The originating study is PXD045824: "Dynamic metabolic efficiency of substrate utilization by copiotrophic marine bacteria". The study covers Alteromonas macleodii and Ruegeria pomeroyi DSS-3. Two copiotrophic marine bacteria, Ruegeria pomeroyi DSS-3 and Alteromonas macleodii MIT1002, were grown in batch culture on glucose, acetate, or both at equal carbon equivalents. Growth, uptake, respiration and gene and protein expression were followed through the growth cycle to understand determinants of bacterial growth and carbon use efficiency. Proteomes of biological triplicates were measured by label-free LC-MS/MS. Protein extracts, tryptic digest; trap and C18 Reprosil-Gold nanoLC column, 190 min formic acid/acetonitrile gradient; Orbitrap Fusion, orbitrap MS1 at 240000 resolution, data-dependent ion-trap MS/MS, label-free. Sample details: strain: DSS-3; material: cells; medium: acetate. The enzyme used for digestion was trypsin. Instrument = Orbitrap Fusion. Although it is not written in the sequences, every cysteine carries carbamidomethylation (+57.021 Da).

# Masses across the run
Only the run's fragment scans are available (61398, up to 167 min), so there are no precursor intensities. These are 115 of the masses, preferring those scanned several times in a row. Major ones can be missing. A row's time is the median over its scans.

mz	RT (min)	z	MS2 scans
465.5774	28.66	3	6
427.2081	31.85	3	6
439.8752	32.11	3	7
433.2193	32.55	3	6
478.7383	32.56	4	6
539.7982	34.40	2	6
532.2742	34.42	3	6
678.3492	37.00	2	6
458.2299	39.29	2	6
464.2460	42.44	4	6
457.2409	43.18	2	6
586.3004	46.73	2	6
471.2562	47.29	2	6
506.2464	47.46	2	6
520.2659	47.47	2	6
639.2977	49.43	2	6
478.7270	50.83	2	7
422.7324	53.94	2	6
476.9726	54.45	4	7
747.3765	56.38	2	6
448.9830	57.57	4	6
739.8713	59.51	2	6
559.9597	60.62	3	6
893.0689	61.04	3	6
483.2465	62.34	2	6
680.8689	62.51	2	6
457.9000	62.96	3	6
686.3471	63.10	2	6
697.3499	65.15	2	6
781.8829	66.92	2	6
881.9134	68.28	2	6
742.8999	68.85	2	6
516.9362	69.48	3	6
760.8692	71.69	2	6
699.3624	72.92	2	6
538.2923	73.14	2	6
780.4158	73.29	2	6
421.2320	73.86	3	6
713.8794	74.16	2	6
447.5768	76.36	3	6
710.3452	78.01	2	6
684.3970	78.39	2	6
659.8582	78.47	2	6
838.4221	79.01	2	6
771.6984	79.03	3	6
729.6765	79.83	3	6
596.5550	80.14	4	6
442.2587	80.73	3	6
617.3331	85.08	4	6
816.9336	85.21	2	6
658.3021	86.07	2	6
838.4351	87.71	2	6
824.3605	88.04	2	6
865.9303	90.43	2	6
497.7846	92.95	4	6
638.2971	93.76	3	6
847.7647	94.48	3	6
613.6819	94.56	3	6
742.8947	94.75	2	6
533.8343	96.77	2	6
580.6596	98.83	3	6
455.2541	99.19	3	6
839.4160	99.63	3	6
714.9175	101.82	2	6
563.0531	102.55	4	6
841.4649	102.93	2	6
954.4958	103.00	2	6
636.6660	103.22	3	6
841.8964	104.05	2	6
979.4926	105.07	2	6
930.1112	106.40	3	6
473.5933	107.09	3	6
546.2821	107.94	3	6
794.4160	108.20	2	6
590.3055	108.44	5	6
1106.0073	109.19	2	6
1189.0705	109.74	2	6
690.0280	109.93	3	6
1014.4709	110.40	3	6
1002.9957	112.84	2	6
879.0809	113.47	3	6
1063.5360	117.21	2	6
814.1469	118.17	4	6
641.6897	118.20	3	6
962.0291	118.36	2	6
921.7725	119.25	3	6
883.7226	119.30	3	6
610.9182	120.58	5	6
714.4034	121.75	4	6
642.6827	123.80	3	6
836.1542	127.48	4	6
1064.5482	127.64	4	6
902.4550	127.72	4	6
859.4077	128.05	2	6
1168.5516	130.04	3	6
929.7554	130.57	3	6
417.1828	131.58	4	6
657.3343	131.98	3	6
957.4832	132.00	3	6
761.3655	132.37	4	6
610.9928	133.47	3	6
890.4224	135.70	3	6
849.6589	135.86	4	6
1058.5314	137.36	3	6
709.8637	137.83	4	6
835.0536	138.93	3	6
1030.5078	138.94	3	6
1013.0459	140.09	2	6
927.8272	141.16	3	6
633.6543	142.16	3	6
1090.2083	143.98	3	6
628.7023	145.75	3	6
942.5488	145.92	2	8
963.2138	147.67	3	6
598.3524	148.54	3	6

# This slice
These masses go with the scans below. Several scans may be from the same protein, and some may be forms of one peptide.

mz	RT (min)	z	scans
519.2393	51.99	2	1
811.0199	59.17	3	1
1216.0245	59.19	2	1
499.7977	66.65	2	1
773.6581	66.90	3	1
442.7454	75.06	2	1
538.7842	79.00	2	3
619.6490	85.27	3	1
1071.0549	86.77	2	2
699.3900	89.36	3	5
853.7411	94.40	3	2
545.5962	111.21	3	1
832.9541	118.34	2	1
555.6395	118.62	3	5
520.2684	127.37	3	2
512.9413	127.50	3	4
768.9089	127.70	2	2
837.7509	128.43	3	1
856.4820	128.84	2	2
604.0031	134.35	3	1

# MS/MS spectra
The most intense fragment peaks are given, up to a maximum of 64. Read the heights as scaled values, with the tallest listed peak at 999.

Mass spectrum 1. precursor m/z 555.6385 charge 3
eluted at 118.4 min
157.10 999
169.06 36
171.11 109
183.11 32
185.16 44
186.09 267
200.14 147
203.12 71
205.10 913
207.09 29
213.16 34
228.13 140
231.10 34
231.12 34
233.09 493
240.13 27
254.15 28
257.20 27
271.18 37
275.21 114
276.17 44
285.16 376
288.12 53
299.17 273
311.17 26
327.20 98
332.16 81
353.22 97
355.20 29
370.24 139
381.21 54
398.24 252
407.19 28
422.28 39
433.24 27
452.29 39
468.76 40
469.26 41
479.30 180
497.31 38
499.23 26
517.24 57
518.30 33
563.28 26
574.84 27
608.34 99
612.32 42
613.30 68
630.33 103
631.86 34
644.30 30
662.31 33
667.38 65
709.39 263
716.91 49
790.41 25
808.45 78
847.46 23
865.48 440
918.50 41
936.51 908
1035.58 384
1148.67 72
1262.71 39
Interpreted peaks: 275.21 -> y2, 422.28 -> y3, 479.30 -> y4, 608.34 -> y5, 709.39 -> y6, 355.20 -> y6^2, 808.45 -> y7, 865.48 -> y8, 433.24 -> y8^2, 936.51 -> y9, 468.76 -> y9^2, 1035.58 -> y10, 1148.67 -> y11, 574.84 -> y11^2, 1262.71 -> y12, 631.86 -> y12^2, 667.38 -> y13^2, 716.91 -> y14^2, 233.09 -> b2, 332.16 -> b3, 517.24 -> b5, 630.33 -> b6, 257.20 -> y2-H2O, 847.46 -> y8-H2O, 918.50 -> y9-H2O, 499.23 -> b5-H2O, 612.32 -> b6-H2O, 613.30 -> b6-NH3, 205.10 -> a2, 157.10 -> internal GV, 171.11 -> internal VA, 185.16 -> internal LV-CO, 186.09 -> internal AN, 200.14 -> internal NL-CO, 203.12 -> internal MV-CO, 213.16 -> internal LV, 228.13 -> internal NL, 231.10 -> internal TE, 231.12 -> internal MV, 276.17 -> internal FK, 285.16 -> internal VAN, 288.12 -> internal TEG, 299.17 -> internal ANL, 327.20 -> internal NLV, 398.24 -> internal VANL, 469.26 -> y9^2 M+1
Peptide matches:
  TMVANLVAGVTEGFKK (confidence 0.99)

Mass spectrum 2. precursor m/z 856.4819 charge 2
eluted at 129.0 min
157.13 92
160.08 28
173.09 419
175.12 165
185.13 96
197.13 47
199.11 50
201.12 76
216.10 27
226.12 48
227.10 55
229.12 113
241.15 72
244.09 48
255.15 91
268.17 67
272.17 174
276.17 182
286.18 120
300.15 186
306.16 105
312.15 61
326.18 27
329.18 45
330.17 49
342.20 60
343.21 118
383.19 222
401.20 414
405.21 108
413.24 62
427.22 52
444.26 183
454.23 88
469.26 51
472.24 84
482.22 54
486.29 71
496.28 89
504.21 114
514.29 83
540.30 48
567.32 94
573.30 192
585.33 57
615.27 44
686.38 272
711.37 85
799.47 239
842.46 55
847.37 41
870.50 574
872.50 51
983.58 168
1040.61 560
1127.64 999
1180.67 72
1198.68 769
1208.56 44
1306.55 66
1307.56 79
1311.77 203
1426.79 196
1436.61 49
Interpreted peaks: 175.12 -> y1, 272.17 -> y2, 343.21 -> y3, 444.26 -> y4, 573.30 -> y5, 686.38 -> y6, 799.47 -> y7, 870.50 -> y8, 983.58 -> y9, 1040.61 -> y10, 1127.64 -> y11, 1198.68 -> y12, 1311.77 -> y13, 1426.79 -> y14, 173.09 -> b2, 286.18 -> b3, 401.20 -> b4, 514.29 -> b5, 585.33 -> b6, 842.46 -> b9, 255.15 -> y2-NH3, 1180.67 -> y12-H2O, 268.17 -> b3-H2O, 383.19 -> b4-H2O, 496.28 -> b5-H2O, 711.37 -> b8-H2O, 486.29 -> a5, 157.13 -> internal AL-CO, 185.13 -> internal AL, 201.12 -> internal LD-CO, 216.10 -> internal ASG, 229.12 -> internal LD, 300.15 -> internal ALD, 329.18 -> internal LASG, 342.20 -> internal LDL, 413.24 -> internal ALDL
Peptide matches:
  TALDLASGIAILETAPR (confidence 0.99)

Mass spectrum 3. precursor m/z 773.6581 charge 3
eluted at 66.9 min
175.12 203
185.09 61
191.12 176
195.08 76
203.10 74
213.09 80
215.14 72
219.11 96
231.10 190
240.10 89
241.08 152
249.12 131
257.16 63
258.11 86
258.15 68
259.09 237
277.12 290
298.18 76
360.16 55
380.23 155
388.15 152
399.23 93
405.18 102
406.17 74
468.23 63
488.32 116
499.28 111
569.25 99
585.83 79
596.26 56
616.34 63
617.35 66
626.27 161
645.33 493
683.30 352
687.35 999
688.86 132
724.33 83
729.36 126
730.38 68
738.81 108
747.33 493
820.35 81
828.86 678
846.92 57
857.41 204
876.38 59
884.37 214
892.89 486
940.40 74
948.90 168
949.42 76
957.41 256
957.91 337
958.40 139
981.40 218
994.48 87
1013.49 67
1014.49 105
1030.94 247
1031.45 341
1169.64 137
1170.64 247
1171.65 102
Interpreted peaks: 175.12 -> y1, 596.26 -> y5, 981.40 -> y9, 569.25 -> y10^2, 626.27 -> y11^2, 683.30 -> y12^2, 747.33 -> y13^2, 828.86 -> y14^2, 892.89 -> y15^2, 957.41 -> y16^2, 1030.94 -> y17^2, 259.09 -> b2, 738.81 -> y13-NH3^2, 820.35 -> y14-NH3^2, 884.37 -> y15-NH3^2, 948.90 -> y16-NH3^2, 241.08 -> b2-H2O, 388.15 -> b3-H2O, 231.10 -> a2, 240.10 -> internal EQ-H2O, 249.12 -> internal EF-CO, 258.11 -> internal EQ, 277.12 -> internal EF, 405.18 -> internal FEQ, 406.17 -> internal YQN, 957.91 -> y16^2 M+1, 1031.45 -> y17^2 M+1
Peptide matches:
  EEFEQYQNNRPCGACGGFR (confidence 0.99)

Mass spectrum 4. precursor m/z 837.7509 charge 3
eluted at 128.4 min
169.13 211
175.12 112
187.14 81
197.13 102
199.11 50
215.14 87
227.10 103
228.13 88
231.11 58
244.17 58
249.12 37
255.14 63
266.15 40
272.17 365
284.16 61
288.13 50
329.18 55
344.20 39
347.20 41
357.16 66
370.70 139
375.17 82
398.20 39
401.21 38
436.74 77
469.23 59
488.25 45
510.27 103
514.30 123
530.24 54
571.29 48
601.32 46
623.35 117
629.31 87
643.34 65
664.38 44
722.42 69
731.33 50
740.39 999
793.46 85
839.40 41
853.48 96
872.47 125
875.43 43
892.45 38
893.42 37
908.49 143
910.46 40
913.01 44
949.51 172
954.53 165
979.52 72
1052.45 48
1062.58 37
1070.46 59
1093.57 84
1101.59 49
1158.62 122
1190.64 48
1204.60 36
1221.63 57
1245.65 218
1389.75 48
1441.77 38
Interpreted peaks: 175.12 -> y1, 272.17 -> y2, 401.21 -> y3, 514.30 -> y4, 643.34 -> y5, 740.39 -> y6, 370.70 -> y6^2, 853.48 -> y7, 954.53 -> y8, 1101.59 -> y9, 1158.62 -> y10, 1245.65 -> y11, 1441.77 -> y13, 910.46 -> y16^2, 215.14 -> b2, 839.40 -> b7, 1070.46 -> b9, 255.14 -> y2-NH3, 197.13 -> b2-H2O, 344.20 -> b3-H2O, 1052.45 -> b9-H2O, 187.14 -> a2, 199.11 -> internal PE-CO, 227.10 -> internal PE, 231.11 -> internal TF-H2O, 249.12 -> internal TF, 266.15 -> internal PVS-H2O, 284.16 -> internal PVS, 357.16 -> internal CPV, 488.25 -> internal PVSGF
Peptide matches:
  ITFSENFACPVSGFTIPEIEPR (confidence 0.90)

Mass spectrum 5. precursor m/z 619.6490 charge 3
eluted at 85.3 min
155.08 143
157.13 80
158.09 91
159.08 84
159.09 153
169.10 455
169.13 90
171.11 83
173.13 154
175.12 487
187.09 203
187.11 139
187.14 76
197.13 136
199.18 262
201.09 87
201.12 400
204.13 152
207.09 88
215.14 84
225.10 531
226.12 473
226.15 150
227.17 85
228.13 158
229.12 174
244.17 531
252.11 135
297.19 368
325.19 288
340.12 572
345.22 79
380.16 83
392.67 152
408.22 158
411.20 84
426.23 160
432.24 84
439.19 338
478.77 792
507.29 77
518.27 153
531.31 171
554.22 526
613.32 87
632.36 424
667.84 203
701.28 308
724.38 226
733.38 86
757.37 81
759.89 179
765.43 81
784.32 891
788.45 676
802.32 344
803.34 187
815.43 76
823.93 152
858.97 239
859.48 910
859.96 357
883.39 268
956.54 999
Interpreted peaks: 244.17 -> y2, 345.22 -> y3, 432.24 -> y4, 531.31 -> y5, 632.36 -> y6, 788.45 -> y8, 859.48 -> y9, 956.54 -> y10, 478.77 -> y10^2, 225.10 -> b2, 340.12 -> b3, 439.19 -> b4, 554.22 -> b5, 701.28 -> b6, 802.32 -> b7, 226.15 -> y2-H2O, 207.09 -> b2-H2O, 784.32 -> b7-H2O, 392.67 -> b7-H2O^2, 883.39 -> b8-H2O, 411.20 -> a4, 169.10 -> internal PA, 169.13 -> internal VP-CO, 173.13 -> internal TV-CO, 187.11 -> internal VS, 197.13 -> internal VP, 201.12 -> internal TV, 226.12 -> internal PAG, 228.13 -> internal AGV, 325.19 -> internal VPAG, 426.23 -> internal PAGVT
Peptide matches:
  SHDVDFTVPAGVTVSTPK (confidence 0.99)

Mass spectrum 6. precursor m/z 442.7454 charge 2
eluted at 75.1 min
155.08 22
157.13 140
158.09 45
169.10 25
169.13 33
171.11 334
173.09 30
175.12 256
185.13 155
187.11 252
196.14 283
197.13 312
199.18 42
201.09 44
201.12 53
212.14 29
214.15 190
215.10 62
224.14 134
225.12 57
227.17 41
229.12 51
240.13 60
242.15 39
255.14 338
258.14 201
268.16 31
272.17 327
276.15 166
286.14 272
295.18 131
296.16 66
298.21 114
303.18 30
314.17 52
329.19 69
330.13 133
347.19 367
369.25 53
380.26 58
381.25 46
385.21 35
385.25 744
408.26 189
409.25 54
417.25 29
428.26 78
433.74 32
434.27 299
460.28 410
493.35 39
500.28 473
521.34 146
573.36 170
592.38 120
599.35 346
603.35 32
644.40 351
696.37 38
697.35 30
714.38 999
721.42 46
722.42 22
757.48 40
Interpreted peaks: 175.12 -> y1, 272.17 -> y2, 385.25 -> y3, 500.28 -> y4, 599.35 -> y5, 714.38 -> y6, 171.11 -> b2, 286.14 -> b3, 385.21 -> b4, 158.09 -> y1-NH3, 255.14 -> y2-NH3, 696.37 -> y6-H2O, 697.35 -> y6-NH3, 258.14 -> a3, 433.74 -> prec-H2O^2, 187.11 -> internal DV-CO, 201.12 -> internal ID-CO, 215.10 -> internal DV, 229.12 -> internal ID, 330.13 -> internal DVD
Peptide matches:
  GIDVDIPR (confidence 0.99)
Likely co-fragmented peptide: QLALLAEK, charge 2, m/z 443.27; its peaks: 242.15 -> b2, 276.15 -> y2, 347.19 -> y3, 460.28 -> y4, 573.36 -> y5, 644.40 -> y6, 757.48 -> y7

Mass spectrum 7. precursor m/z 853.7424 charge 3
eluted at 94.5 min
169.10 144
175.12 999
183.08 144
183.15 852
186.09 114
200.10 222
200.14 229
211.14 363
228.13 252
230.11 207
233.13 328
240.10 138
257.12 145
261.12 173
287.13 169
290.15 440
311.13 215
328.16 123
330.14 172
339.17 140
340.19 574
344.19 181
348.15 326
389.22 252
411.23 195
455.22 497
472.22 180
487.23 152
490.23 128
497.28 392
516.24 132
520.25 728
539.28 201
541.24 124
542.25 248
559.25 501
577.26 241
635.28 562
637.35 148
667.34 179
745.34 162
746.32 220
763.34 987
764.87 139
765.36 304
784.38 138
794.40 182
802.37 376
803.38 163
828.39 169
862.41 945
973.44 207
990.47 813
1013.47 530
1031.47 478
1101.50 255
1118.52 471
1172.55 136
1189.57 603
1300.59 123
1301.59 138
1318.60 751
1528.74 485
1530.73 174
Interpreted peaks: 175.12 -> y1, 290.15 -> y2, 389.22 -> y3, 520.25 -> y4, 635.28 -> y5, 763.34 -> y6, 862.41 -> y7, 990.47 -> y8, 1118.52 -> y9, 1189.57 -> y10, 1318.60 -> y11, 1528.74 -> y13, 764.87 -> y13^2, 230.11 -> b3, 490.23 -> b5, 577.26 -> b6, 1031.47 -> b11, 746.32 -> y6-NH3, 973.44 -> y8-NH3, 1101.50 -> y9-NH3, 1300.59 -> y11-H2O, 472.22 -> b5-H2O, 559.25 -> b6-H2O, 828.39 -> b9-H2O, 1013.47 -> b11-H2O, 169.10 -> internal PA, 183.15 -> internal PI-CO, 186.09 -> internal GQ, 200.10 -> internal AQ, 200.14 -> internal QV-CO, 211.14 -> internal PI, 228.13 -> internal QV, 233.13 -> internal PY-CO, 257.12 -> internal QQ, 261.12 -> internal PY, 287.13 -> internal TGQ, 328.16 -> internal AQQ, 330.14 -> internal PYS-H2O, 340.19 -> internal PIE, 348.15 -> internal PYS, 455.22 -> internal PATGQ, 516.24 -> internal PYSPA, 539.28 -> internal PIEAQ, 667.34 -> internal PIEAQQ, 1301.59 -> y11-H2O M+1
Peptide matches:
  AGTPYSPATGQPIEAQQVQDMVDR (confidence 0.99)

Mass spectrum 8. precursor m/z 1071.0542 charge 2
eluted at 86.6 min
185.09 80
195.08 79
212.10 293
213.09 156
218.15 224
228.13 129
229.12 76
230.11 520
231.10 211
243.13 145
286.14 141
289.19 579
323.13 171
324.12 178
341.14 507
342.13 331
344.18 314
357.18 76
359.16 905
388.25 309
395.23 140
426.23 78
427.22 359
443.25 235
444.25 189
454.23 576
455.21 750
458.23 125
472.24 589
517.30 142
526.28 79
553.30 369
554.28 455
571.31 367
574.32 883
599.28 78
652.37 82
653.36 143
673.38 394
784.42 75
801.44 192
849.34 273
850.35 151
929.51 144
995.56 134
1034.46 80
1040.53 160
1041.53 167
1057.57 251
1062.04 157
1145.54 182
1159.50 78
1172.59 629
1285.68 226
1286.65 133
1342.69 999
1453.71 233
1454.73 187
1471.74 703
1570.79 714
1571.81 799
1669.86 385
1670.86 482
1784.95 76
Interpreted peaks: 218.15 -> y2, 289.19 -> y3, 388.25 -> y4, 517.30 -> y5, 574.32 -> y6, 673.38 -> y7, 801.44 -> y8, 929.51 -> y9, 1057.57 -> y10, 1172.59 -> y11, 1285.68 -> y12, 1342.69 -> y13, 1471.74 -> y14, 1570.79 -> y15, 1669.86 -> y16, 230.11 -> b2, 359.16 -> b3, 472.24 -> b4, 571.31 -> b5, 784.42 -> y8-NH3, 1040.53 -> y10-NH3, 1453.71 -> y14-H2O, 212.10 -> b2-H2O, 213.09 -> b2-NH3, 341.14 -> b3-H2O, 342.13 -> b3-NH3, 454.23 -> b4-H2O, 455.21 -> b4-NH3, 553.30 -> b5-H2O, 554.28 -> b5-NH3, 652.37 -> b6-H2O, 444.25 -> a4, 1062.04 -> prec-H2O^2, 228.13 -> internal QV, 229.12 -> internal VE, 231.10 -> internal TE, 243.13 -> internal EI, 286.14 -> internal VEG, 344.18 -> internal TEI, 357.18 -> internal IDQ, 443.25 -> internal TEIV, 1041.53 -> y10-NH3 M+1, 1670.86 -> y16 M+1
Peptide matches:
  QTEIVVEGIDQQQVGEVAAK (confidence 0.99)

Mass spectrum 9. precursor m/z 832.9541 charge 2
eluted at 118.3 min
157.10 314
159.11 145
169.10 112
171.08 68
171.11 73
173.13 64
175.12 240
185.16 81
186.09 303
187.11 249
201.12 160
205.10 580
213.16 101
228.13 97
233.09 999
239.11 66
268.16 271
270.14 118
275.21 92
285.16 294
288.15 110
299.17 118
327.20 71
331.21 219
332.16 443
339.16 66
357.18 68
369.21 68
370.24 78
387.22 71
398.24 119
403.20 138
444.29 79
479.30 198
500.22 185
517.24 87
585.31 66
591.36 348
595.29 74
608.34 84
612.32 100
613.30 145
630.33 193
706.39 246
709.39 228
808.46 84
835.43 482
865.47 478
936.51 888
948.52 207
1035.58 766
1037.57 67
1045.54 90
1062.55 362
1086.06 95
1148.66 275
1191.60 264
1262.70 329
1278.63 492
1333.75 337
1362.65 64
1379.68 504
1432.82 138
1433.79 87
The same neutral mass as scan 1, at another charge and at about the same time. Recurring here: that scan's y5, y6, y7, y8, y9, y10, y11 and y12.
Interpreted peaks: 275.21 -> y2, 479.30 -> y4, 608.34 -> y5, 709.39 -> y6, 808.46 -> y7, 865.47 -> y8, 936.51 -> y9, 1035.58 -> y10, 1148.66 -> y11, 1262.70 -> y12, 1333.75 -> y13, 1432.82 -> y14, 233.09 -> b2, 332.16 -> b3, 403.20 -> b4, 517.24 -> b5, 630.33 -> b6, 500.22 -> b5-NH3, 612.32 -> b6-H2O, 613.30 -> b6-NH3, 205.10 -> a2, 157.10 -> internal GV, 171.11 -> internal VA, 173.13 -> internal VT-CO, 185.16 -> internal LV-CO, 186.09 -> internal AN, 201.12 -> internal VT, 213.16 -> internal LV, 228.13 -> internal NL, 285.16 -> internal VAN, 299.17 -> internal ANL, 327.20 -> internal NLV, 398.24 -> internal VANL
Peptide matches:
  TMVANLVAGVTEGFKK (confidence 0.99)
Likely co-fragmented peptide: VSVTSENLEDFLGVR, charge 2, m/z 832.93; its peaks: 175.12 -> y1, 187.11 -> b2, 331.21 -> y3, 387.22 -> b4, 444.29 -> y4, 591.36 -> y5, 706.39 -> y6, 835.43 -> y7, 948.52 -> y8, 1062.55 -> y9, 1191.60 -> y10, 1278.63 -> y11, 1379.68 -> y12

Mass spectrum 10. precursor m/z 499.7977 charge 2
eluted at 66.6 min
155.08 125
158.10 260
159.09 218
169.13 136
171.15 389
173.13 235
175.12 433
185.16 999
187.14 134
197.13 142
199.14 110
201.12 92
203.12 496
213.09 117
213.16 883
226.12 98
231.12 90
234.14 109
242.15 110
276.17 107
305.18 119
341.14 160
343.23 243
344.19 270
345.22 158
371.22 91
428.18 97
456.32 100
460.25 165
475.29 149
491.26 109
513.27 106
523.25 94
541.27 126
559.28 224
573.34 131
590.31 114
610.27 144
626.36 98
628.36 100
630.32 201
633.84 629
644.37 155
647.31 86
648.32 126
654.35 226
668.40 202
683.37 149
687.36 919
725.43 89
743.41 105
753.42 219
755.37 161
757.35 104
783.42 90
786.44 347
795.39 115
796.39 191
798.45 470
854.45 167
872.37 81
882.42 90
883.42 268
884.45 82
Interpreted peaks: 475.29 -> y4, 590.31 -> y5, 687.36 -> y6, 344.19 -> y6^2, 213.16 -> b2, 185.16 -> a2, 341.14 -> internal PDQ, 428.18 -> internal PDQS
Peptide matches:
  LVVPDQSLK (confidence 0.99)
Likely co-fragmented peptide: LTDPDLPVK, charge 2, m/z 499.28; its peaks: 343.23 -> y3, 456.32 -> y4, 668.40 -> y6, 783.42 -> y7

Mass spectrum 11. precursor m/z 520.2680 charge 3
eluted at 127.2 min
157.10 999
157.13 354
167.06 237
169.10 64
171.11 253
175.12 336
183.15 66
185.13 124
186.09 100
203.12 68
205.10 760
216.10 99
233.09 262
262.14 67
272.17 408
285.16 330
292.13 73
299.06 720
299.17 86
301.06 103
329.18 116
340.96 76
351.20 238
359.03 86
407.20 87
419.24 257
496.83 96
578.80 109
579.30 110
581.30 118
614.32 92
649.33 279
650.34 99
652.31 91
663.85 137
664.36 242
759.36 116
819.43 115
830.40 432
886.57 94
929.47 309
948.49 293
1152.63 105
Relative to scan 9, this peptide measures about 106.11 Da lighter. The peaks in common include scan 9's b2. Moved by the same mass: that scan's y8 to 759.36 (y7 here), y9 to 830.40 (y8 here), y10 to 929.47 (y9 here).
Interpreted peaks: 351.20 -> y3, 759.36 -> y7, 830.40 -> y8, 929.47 -> y9, 578.80 -> y11^2, 614.32 -> y12^2, 663.85 -> y13^2, 233.09 -> b2, 205.10 -> a2, 285.16 -> internal VAN, 299.17 -> internal ANL, 329.18 -> internal AGVT, 579.30 -> y11^2 M+1
Peptide matches:
  TMVANLVAGVTEGFK + a sodium ion in place of a proton (+21.982 Da) (site open) (confidence 0.90)

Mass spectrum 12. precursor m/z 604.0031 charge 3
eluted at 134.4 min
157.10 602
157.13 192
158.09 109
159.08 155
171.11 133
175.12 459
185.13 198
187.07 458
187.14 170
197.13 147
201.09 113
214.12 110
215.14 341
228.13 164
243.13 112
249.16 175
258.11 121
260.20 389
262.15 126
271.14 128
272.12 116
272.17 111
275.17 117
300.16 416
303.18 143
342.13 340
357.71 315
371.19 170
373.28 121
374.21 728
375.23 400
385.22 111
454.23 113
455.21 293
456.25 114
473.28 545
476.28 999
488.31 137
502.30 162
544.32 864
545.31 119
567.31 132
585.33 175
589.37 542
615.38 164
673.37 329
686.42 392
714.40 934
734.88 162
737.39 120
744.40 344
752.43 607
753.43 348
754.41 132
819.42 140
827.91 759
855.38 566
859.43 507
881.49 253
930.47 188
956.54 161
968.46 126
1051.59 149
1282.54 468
Interpreted peaks: 175.12 -> y1, 262.15 -> y2, 375.23 -> y3, 476.28 -> y4, 589.37 -> y5, 752.43 -> y6, 881.49 -> y7, 1051.59 -> y9, 171.11 -> b2, 545.31 -> b5, 158.09 -> y1-NH3, 567.31 -> y10-NH3^2, 271.14 -> internal NVG, 300.16 -> internal GLE
Peptide matches:
  LGFLNNVGLEYLTLSR at M+1 (confidence 0.98)

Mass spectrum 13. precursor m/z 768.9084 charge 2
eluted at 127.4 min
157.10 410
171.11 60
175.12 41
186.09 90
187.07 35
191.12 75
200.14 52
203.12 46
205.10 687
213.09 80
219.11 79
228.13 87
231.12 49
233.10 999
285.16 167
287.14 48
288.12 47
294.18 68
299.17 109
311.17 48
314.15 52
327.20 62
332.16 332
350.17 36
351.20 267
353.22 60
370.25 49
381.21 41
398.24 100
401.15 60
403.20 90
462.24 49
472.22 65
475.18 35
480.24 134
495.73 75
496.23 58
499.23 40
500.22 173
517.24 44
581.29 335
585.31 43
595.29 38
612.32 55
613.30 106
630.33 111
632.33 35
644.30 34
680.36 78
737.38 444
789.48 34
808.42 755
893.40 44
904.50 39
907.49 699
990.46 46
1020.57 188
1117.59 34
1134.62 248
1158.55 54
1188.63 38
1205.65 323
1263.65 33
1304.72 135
Compared with scan 11, this peptide measures about 21.98 Da lighter. Shared peaks include scan 11's b2 and y3. Shifted by that mass: scan 11's y7 to 737.38, y8 to 808.42, y9 to 907.49.
Interpreted peaks: 294.18 -> y2, 351.20 -> y3, 480.24 -> y4, 581.29 -> y5, 680.36 -> y6, 737.38 -> y7, 808.42 -> y8, 907.49 -> y9, 1020.57 -> y10, 1134.62 -> y11, 1205.65 -> y12, 1304.72 -> y13, 233.10 -> b2, 332.16 -> b3, 403.20 -> b4, 517.24 -> b5, 630.33 -> b6, 462.24 -> y4-H2O, 1117.59 -> y11-NH3, 1188.63 -> y12-NH3, 314.15 -> b3-H2O, 499.23 -> b5-H2O, 500.22 -> b5-NH3, 612.32 -> b6-H2O, 613.30 -> b6-NH3, 205.10 -> a2, 157.10 -> internal GV, 171.11 -> internal VA, 186.09 -> internal AN, 187.07 -> internal EG, 200.14 -> internal NL-CO, 203.12 -> internal MV-CO, 228.13 -> internal NL, 231.12 -> internal MV, 285.16 -> internal VAN, 288.12 -> internal TEG, 299.17 -> internal ANL, 327.20 -> internal NLV, 398.24 -> internal VANL
Peptide matches:
  TMVANLVAGVTEGFK (confidence 0.99)

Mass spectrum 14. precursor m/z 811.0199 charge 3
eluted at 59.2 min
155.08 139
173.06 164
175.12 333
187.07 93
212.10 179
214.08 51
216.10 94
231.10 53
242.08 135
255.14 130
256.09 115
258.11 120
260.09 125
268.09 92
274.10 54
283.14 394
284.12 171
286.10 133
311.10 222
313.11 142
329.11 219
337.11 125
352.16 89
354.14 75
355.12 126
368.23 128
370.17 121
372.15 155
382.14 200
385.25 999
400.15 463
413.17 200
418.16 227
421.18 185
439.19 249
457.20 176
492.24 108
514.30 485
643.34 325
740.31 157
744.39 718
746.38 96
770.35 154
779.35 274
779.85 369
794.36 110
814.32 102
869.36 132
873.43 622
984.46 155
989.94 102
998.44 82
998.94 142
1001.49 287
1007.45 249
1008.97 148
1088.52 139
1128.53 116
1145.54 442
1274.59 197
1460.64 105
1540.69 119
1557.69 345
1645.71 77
Interpreted peaks: 175.12 -> y1, 385.25 -> y3, 514.30 -> y4, 643.34 -> y5, 744.39 -> y6, 873.43 -> y7, 1001.49 -> y8, 1088.52 -> y9, 1145.54 -> y10, 1274.59 -> y11, 1460.64 -> y13, 1557.69 -> y14, 779.35 -> y14^2, 1007.45 -> y20^2, 173.06 -> b2, 260.09 -> b3, 418.16 -> b5, 368.23 -> y3-NH3, 984.46 -> y8-NH3, 492.24 -> y8-H2O^2, 770.35 -> y14-H2O^2, 998.44 -> y20-H2O^2, 998.94 -> y20-NH3^2, 242.08 -> b3-H2O, 329.11 -> b4-H2O, 400.15 -> b5-H2O, 155.08 -> internal PG, 187.07 -> internal GE, 212.10 -> internal PGG, 216.10 -> internal SQ, 231.10 -> internal ET, 256.09 -> internal EGS-H2O, 258.11 -> internal QE, 274.10 -> internal EGS, 283.14 -> internal APGG, 370.17 -> internal PGGAS, 413.17 -> internal PGEE, 457.20 -> internal PGGASS, 779.85 -> y14^2 M+1
Peptide matches:
  DGSSAPGGASSPGEEGSQETEEPLR (confidence 0.99)

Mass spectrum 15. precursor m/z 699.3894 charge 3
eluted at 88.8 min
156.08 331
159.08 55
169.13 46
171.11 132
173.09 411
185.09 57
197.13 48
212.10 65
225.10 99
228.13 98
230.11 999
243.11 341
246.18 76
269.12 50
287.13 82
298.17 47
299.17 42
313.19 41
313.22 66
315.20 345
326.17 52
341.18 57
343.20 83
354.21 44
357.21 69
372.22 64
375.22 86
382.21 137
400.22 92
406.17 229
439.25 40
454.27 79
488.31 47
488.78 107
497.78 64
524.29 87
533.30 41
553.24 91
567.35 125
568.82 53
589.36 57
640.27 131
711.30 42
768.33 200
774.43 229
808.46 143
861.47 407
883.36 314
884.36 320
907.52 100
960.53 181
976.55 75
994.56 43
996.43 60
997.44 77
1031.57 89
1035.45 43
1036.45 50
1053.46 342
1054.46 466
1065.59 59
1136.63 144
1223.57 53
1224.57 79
Interpreted peaks: 246.18 -> y2, 375.22 -> y3, 488.31 -> y4, 589.36 -> y5, 774.43 -> y7, 861.47 -> y8, 960.53 -> y9, 1031.57 -> y10, 454.27 -> b4, 567.35 -> b5, 808.46 -> b8, 907.52 -> b9, 994.56 -> b10, 497.78 -> b10^2, 1065.59 -> b11, 533.30 -> b11^2, 1136.63 -> b12, 568.82 -> b12^2, 357.21 -> y3-H2O, 976.55 -> b10-H2O, 488.78 -> b10-H2O^2, 524.29 -> b11-H2O^2, 212.10 -> internal SAA-H2O, 230.11 -> internal SAA, 269.12 -> internal GQT-H2O, 287.13 -> internal GQT, 298.17 -> internal LPS, 326.17 -> internal PVE, 341.18 -> internal PSGV, 343.20 -> internal QTI, 400.22 -> internal GQTI, 439.25 -> internal PVEL
Peptide matches:
  KPVELPSGVSAAVSGQTIEVK (confidence 0.99)

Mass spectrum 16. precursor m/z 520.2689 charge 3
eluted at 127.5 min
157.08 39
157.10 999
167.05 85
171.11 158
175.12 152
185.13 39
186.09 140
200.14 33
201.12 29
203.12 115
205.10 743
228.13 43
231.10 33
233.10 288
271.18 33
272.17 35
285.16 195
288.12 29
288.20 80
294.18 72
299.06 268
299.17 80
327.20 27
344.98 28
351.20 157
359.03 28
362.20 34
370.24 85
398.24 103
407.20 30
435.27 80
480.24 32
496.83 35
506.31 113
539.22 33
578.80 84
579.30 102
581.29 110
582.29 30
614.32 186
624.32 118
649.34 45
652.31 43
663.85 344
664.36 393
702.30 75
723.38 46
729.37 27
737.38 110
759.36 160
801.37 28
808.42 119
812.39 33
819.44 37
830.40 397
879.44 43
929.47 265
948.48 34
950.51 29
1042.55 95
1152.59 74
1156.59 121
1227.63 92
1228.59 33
Same neutral mass and time as scan 11, whose b2, y3, y7, y8, y9, y11^2, y12^2 and y13^2 are here too. So this is probably the same peptide, though this scan can't settle it alone.
Interpreted peaks: no ion series assigned
Peptide matches: no confident match

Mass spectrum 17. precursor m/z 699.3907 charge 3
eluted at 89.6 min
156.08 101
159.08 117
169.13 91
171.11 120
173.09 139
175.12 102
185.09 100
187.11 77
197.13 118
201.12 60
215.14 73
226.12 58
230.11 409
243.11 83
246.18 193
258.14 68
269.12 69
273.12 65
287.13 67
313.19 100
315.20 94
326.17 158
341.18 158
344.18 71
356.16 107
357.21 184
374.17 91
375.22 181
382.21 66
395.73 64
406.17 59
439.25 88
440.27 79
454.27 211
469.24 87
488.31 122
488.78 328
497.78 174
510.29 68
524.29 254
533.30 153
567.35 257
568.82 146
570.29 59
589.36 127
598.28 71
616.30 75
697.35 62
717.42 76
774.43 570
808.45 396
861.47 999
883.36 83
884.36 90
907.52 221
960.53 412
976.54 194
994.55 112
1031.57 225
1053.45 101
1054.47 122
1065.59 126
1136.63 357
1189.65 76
Same precursor as scan 15. Shared peaks include scan 15's y2, y3, y4, y5, y7, y8, y9 and y10.
Interpreted peaks: 246.18 -> y2, 375.22 -> y3, 488.31 -> y4, 589.36 -> y5, 717.42 -> y6, 774.43 -> y7, 861.47 -> y8, 960.53 -> y9, 1031.57 -> y10, 454.27 -> b4, 567.35 -> b5, 808.45 -> b8, 907.52 -> b9, 994.55 -> b10, 497.78 -> b10^2, 1065.59 -> b11, 533.30 -> b11^2, 1136.63 -> b12, 568.82 -> b12^2, 357.21 -> y3-H2O, 395.73 -> b8-H2O^2, 976.54 -> b10-H2O, 488.78 -> b10-H2O^2, 524.29 -> b11-H2O^2, 159.08 -> internal SA, 169.13 -> internal PV-CO, 171.11 -> internal AV, 185.09 -> internal PS, 187.11 -> internal VS, 197.13 -> internal PV, 215.14 -> internal TI, 230.11 -> internal QT, 258.14 -> internal VSA, 269.12 -> internal GQT-H2O, 273.12 -> internal SGQ, 287.13 -> internal GQT, 326.17 -> internal PVE, 341.18 -> internal PSGV, 344.18 -> internal TIE, 374.17 -> internal SGQT, 439.25 -> internal PVEL
Peptide matches:
  KPVELPSGVSAAVSGQTIEVK (confidence 0.99)

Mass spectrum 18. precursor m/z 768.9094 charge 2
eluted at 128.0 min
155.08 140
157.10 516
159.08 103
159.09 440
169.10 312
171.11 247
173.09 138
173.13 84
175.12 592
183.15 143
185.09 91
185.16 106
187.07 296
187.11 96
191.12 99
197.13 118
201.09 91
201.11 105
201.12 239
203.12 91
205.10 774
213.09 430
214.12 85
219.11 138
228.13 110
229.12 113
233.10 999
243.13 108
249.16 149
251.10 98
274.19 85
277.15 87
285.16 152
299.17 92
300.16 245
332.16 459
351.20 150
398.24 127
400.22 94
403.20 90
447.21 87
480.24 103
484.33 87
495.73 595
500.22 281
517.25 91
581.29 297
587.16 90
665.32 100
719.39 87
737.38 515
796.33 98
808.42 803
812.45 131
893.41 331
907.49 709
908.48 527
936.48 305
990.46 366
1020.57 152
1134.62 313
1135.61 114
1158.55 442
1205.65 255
Same precursor as scan 13. Shared peaks include that scan's y4, y5, y7, y8, y9, y10, y11 and y12.
Interpreted peaks: 351.20 -> y3, 480.24 -> y4, 581.29 -> y5, 737.38 -> y7, 808.42 -> y8, 907.49 -> y9, 1020.57 -> y10, 1134.62 -> y11, 1205.65 -> y12, 233.10 -> b2, 332.16 -> b3, 403.20 -> b4, 517.25 -> b5, 277.15 -> y2-NH3, 500.22 -> b5-NH3, 205.10 -> a2, 228.13 -> internal VAG, 285.16 -> internal VAN, 299.17 -> internal ANL, 398.24 -> internal VANL
Peptide matches:
  TMVANLVAGVTEGFK (confidence 0.99)

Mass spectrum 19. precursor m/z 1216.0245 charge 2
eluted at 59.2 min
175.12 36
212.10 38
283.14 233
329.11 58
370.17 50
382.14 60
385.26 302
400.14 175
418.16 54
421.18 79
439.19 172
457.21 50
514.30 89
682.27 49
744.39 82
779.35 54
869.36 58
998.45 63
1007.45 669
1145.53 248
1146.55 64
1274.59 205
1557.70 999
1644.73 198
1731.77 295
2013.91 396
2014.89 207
Same neutral mass as scan 14, in a different charge state and at about the same time. Shared peaks include scan 14's y3, y4, y6, y10, y11, y14, y14^2 and y20^2.
Interpreted peaks: 175.12 -> y1, 385.26 -> y3, 514.30 -> y4, 744.39 -> y6, 1145.53 -> y10, 1274.59 -> y11, 1557.70 -> y14, 779.35 -> y14^2, 1644.73 -> y15, 1731.77 -> y16, 2013.91 -> y20, 1007.45 -> y20^2, 418.16 -> b5, 998.45 -> y20-H2O^2, 329.11 -> b4-H2O, 400.14 -> b5-H2O, 682.27 -> b9-H2O, 212.10 -> internal PGG, 283.14 -> internal APGG, 370.17 -> internal PGGAS, 457.21 -> internal PGGASS
Peptide matches:
  DGSSAPGGASSPGEEGSQETEEPLR (confidence 0.90)

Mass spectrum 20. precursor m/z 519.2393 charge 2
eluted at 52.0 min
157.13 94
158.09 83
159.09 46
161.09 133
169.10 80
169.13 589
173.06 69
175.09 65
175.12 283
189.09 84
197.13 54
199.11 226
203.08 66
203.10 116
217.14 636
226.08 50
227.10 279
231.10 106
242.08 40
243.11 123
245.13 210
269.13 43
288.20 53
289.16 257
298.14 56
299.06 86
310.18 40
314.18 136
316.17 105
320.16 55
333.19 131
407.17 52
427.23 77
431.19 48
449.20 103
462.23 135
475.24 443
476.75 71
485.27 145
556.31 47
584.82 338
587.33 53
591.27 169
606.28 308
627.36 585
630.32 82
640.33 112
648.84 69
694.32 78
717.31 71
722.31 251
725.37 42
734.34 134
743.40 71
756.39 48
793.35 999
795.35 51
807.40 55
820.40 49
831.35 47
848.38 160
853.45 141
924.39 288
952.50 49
Interpreted peaks: 175.12 -> y1, 333.19 -> y3, 462.23 -> y4, 591.27 -> y5, 722.31 -> y6, 793.35 -> y7, 924.39 -> y8, 245.13 -> b2, 316.17 -> b3, 158.09 -> y1-NH3, 217.14 -> a2
Peptide matches:
  IMAMEEGTR (confidence 0.99)
Likely co-fragmented peptide: TSNQMWGGR, charge 2, m/z 518.73; its peaks: 189.09 -> b2, 289.16 -> y3, 431.19 -> b4, 475.24 -> y4, 606.28 -> y5, 734.34 -> y6, 848.38 -> y7

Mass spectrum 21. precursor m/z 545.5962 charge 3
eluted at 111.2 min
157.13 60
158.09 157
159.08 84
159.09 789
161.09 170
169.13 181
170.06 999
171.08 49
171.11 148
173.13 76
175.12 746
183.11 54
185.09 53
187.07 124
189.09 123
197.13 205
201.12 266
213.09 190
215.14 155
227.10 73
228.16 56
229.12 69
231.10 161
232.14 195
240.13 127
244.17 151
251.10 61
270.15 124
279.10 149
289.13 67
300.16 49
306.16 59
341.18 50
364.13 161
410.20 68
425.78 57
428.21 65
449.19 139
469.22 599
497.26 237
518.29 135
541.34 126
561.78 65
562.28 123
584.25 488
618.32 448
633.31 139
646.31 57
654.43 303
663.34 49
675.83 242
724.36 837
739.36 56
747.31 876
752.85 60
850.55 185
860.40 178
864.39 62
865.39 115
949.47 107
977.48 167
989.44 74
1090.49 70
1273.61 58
Interpreted peaks: 175.12 -> y1, 306.16 -> y2, 469.22 -> y3, 584.25 -> y4, 747.31 -> y5, 860.40 -> y6, 989.44 -> y7, 1090.49 -> y8, 189.09 -> b2, 158.09 -> y1-NH3, 289.13 -> y2-NH3, 171.08 -> b2-H2O, 270.15 -> b3-H2O, 428.21 -> b5-H2O, 161.09 -> a2
Peptide matches:
  STVGTVTEIYDYMR (confidence 0.99)

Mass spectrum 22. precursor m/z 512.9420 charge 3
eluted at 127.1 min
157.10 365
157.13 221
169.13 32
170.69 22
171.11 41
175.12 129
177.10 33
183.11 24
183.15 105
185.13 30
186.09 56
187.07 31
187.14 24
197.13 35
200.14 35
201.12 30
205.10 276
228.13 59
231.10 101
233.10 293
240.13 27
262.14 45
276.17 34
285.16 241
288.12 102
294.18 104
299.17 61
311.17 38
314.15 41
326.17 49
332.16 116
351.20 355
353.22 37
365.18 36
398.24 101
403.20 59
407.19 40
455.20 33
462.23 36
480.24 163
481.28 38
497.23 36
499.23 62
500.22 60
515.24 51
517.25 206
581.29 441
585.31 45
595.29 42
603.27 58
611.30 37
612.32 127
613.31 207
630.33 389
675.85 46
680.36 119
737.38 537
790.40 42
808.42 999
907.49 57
The same neutral mass as scan 18, at another charge. The peaks in common include that scan's b4, b5, y3, y4, y5, y7, y8 and y9.
Interpreted peaks: 294.18 -> y2, 351.20 -> y3, 480.24 -> y4, 581.29 -> y5, 680.36 -> y6, 737.38 -> y7, 808.42 -> y8, 907.49 -> y9, 233.10 -> b2, 332.16 -> b3, 403.20 -> b4, 517.25 -> b5, 630.33 -> b6, 276.17 -> y2-H2O, 462.23 -> y4-H2O, 314.15 -> b3-H2O, 499.23 -> b5-H2O, 500.22 -> b5-NH3, 612.32 -> b6-H2O, 613.31 -> b6-NH3, 205.10 -> a2, 157.10 -> internal GV, 171.11 -> internal VA, 183.11 -> internal VT-H2O, 186.09 -> internal AN, 187.07 -> internal EG, 200.14 -> internal NL-CO, 201.12 -> internal VT, 228.13 -> internal NL, 231.10 -> internal TE, 285.16 -> internal VAN, 288.12 -> internal TEG, 299.17 -> internal ANL, 398.24 -> internal VANL
Peptide matches:
  TMVANLVAGVTEGFK (confidence 0.99)

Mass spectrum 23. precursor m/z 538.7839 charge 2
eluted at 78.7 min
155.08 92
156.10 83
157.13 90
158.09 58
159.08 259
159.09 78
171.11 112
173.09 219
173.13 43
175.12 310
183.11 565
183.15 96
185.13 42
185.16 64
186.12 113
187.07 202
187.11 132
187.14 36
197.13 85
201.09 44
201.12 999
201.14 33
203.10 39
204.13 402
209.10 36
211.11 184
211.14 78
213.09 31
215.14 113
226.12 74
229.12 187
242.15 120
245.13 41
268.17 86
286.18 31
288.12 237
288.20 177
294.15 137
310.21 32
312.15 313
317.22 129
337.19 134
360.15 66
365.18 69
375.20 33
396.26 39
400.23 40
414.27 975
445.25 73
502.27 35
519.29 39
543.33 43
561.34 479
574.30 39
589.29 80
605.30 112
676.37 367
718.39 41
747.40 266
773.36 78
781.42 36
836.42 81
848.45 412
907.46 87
Interpreted peaks: 204.13 -> y2, 317.22 -> y3, 414.27 -> y4, 561.34 -> y5, 676.37 -> y6, 747.40 -> y7, 848.45 -> y8, 229.12 -> b2, 186.12 -> y2-H2O, 187.11 -> y2-NH3, 396.26 -> y4-H2O, 211.11 -> b2-H2O, 312.15 -> b3-H2O, 201.12 -> a2, 155.08 -> internal TA-H2O, 159.08 -> internal AD-CO, 171.11 -> internal LG, 173.09 -> internal TA, 183.15 -> internal PL-CO, 187.07 -> internal AD, 211.14 -> internal PL, 245.13 -> internal FP, 268.17 -> internal PLG, 288.12 -> internal TAD, 360.15 -> internal DFP
Peptide matches:
  EVTADFPLGK (confidence 0.99)

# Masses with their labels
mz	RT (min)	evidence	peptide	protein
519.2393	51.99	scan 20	IMAMEEGTR	uvrA
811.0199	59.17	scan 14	DGSSAPGGASSPGEEGSQETEEPLR	uvrA
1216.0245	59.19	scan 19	DGSSAPGGASSPGEEGSQETEEPLR	uvrA
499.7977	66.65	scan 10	LVVPDQSLK	uvrA
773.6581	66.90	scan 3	EEFEQYQNNRPCGACGGFR	uvrA
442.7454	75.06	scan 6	GIDVDIPR	uvrA
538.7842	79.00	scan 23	EVTADFPLGK	uvrA
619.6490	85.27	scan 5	SHDVDFTVPAGVTVSTPK	rplF
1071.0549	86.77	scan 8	QTEIVVEGIDQQQVGEVAAK	rplF
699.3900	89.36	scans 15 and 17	KPVELPSGVSAAVSGQTIEVK	rplF
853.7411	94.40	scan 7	AGTPYSPATGQPIEAQQVQDMVDR	uvrA
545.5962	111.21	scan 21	STVGTVTEIYDYMR	uvrA
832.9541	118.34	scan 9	TMVANLVAGVTEGFKK	rplF
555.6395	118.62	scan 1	TMVANLVAGVTEGFKK	rplF
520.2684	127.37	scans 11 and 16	TMVANLVAGVTEGFK with a sodium ion in place of a proton (+21.982 Da); the site is not settled	rplF
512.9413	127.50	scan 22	TMVANLVAGVTEGFK	rplF
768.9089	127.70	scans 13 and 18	TMVANLVAGVTEGFK	rplF
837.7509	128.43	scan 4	ITFSENFACPVSGFTIPEIEPR	uvrA
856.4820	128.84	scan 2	TALDLASGIAILETAPR	uvrA
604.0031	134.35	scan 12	LGFLNNVGLEYLTLSR at M+1	uvrA

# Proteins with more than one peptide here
- Scans 1, 5, 8, 9, 11, 13, 15, 17, 18 and 22: 5 peptides of Large ribosomal subunit protein uL6 (rplF, Q5LW43). These scans cover residues 7-27, 70-85 and 110-147 of its 177 residues.
- Scans 2, 3, 4, 6, 7, 10, 12, 14, 19, 20, 21 and 23: 11 peptides of UvrABC system protein A (uvrA, Q5LRB1). These scans cover residues 19-26, 99-112, 118-150, 226-289, 316-324, 418-436, 492-507 and 649-658 of its 971 residues.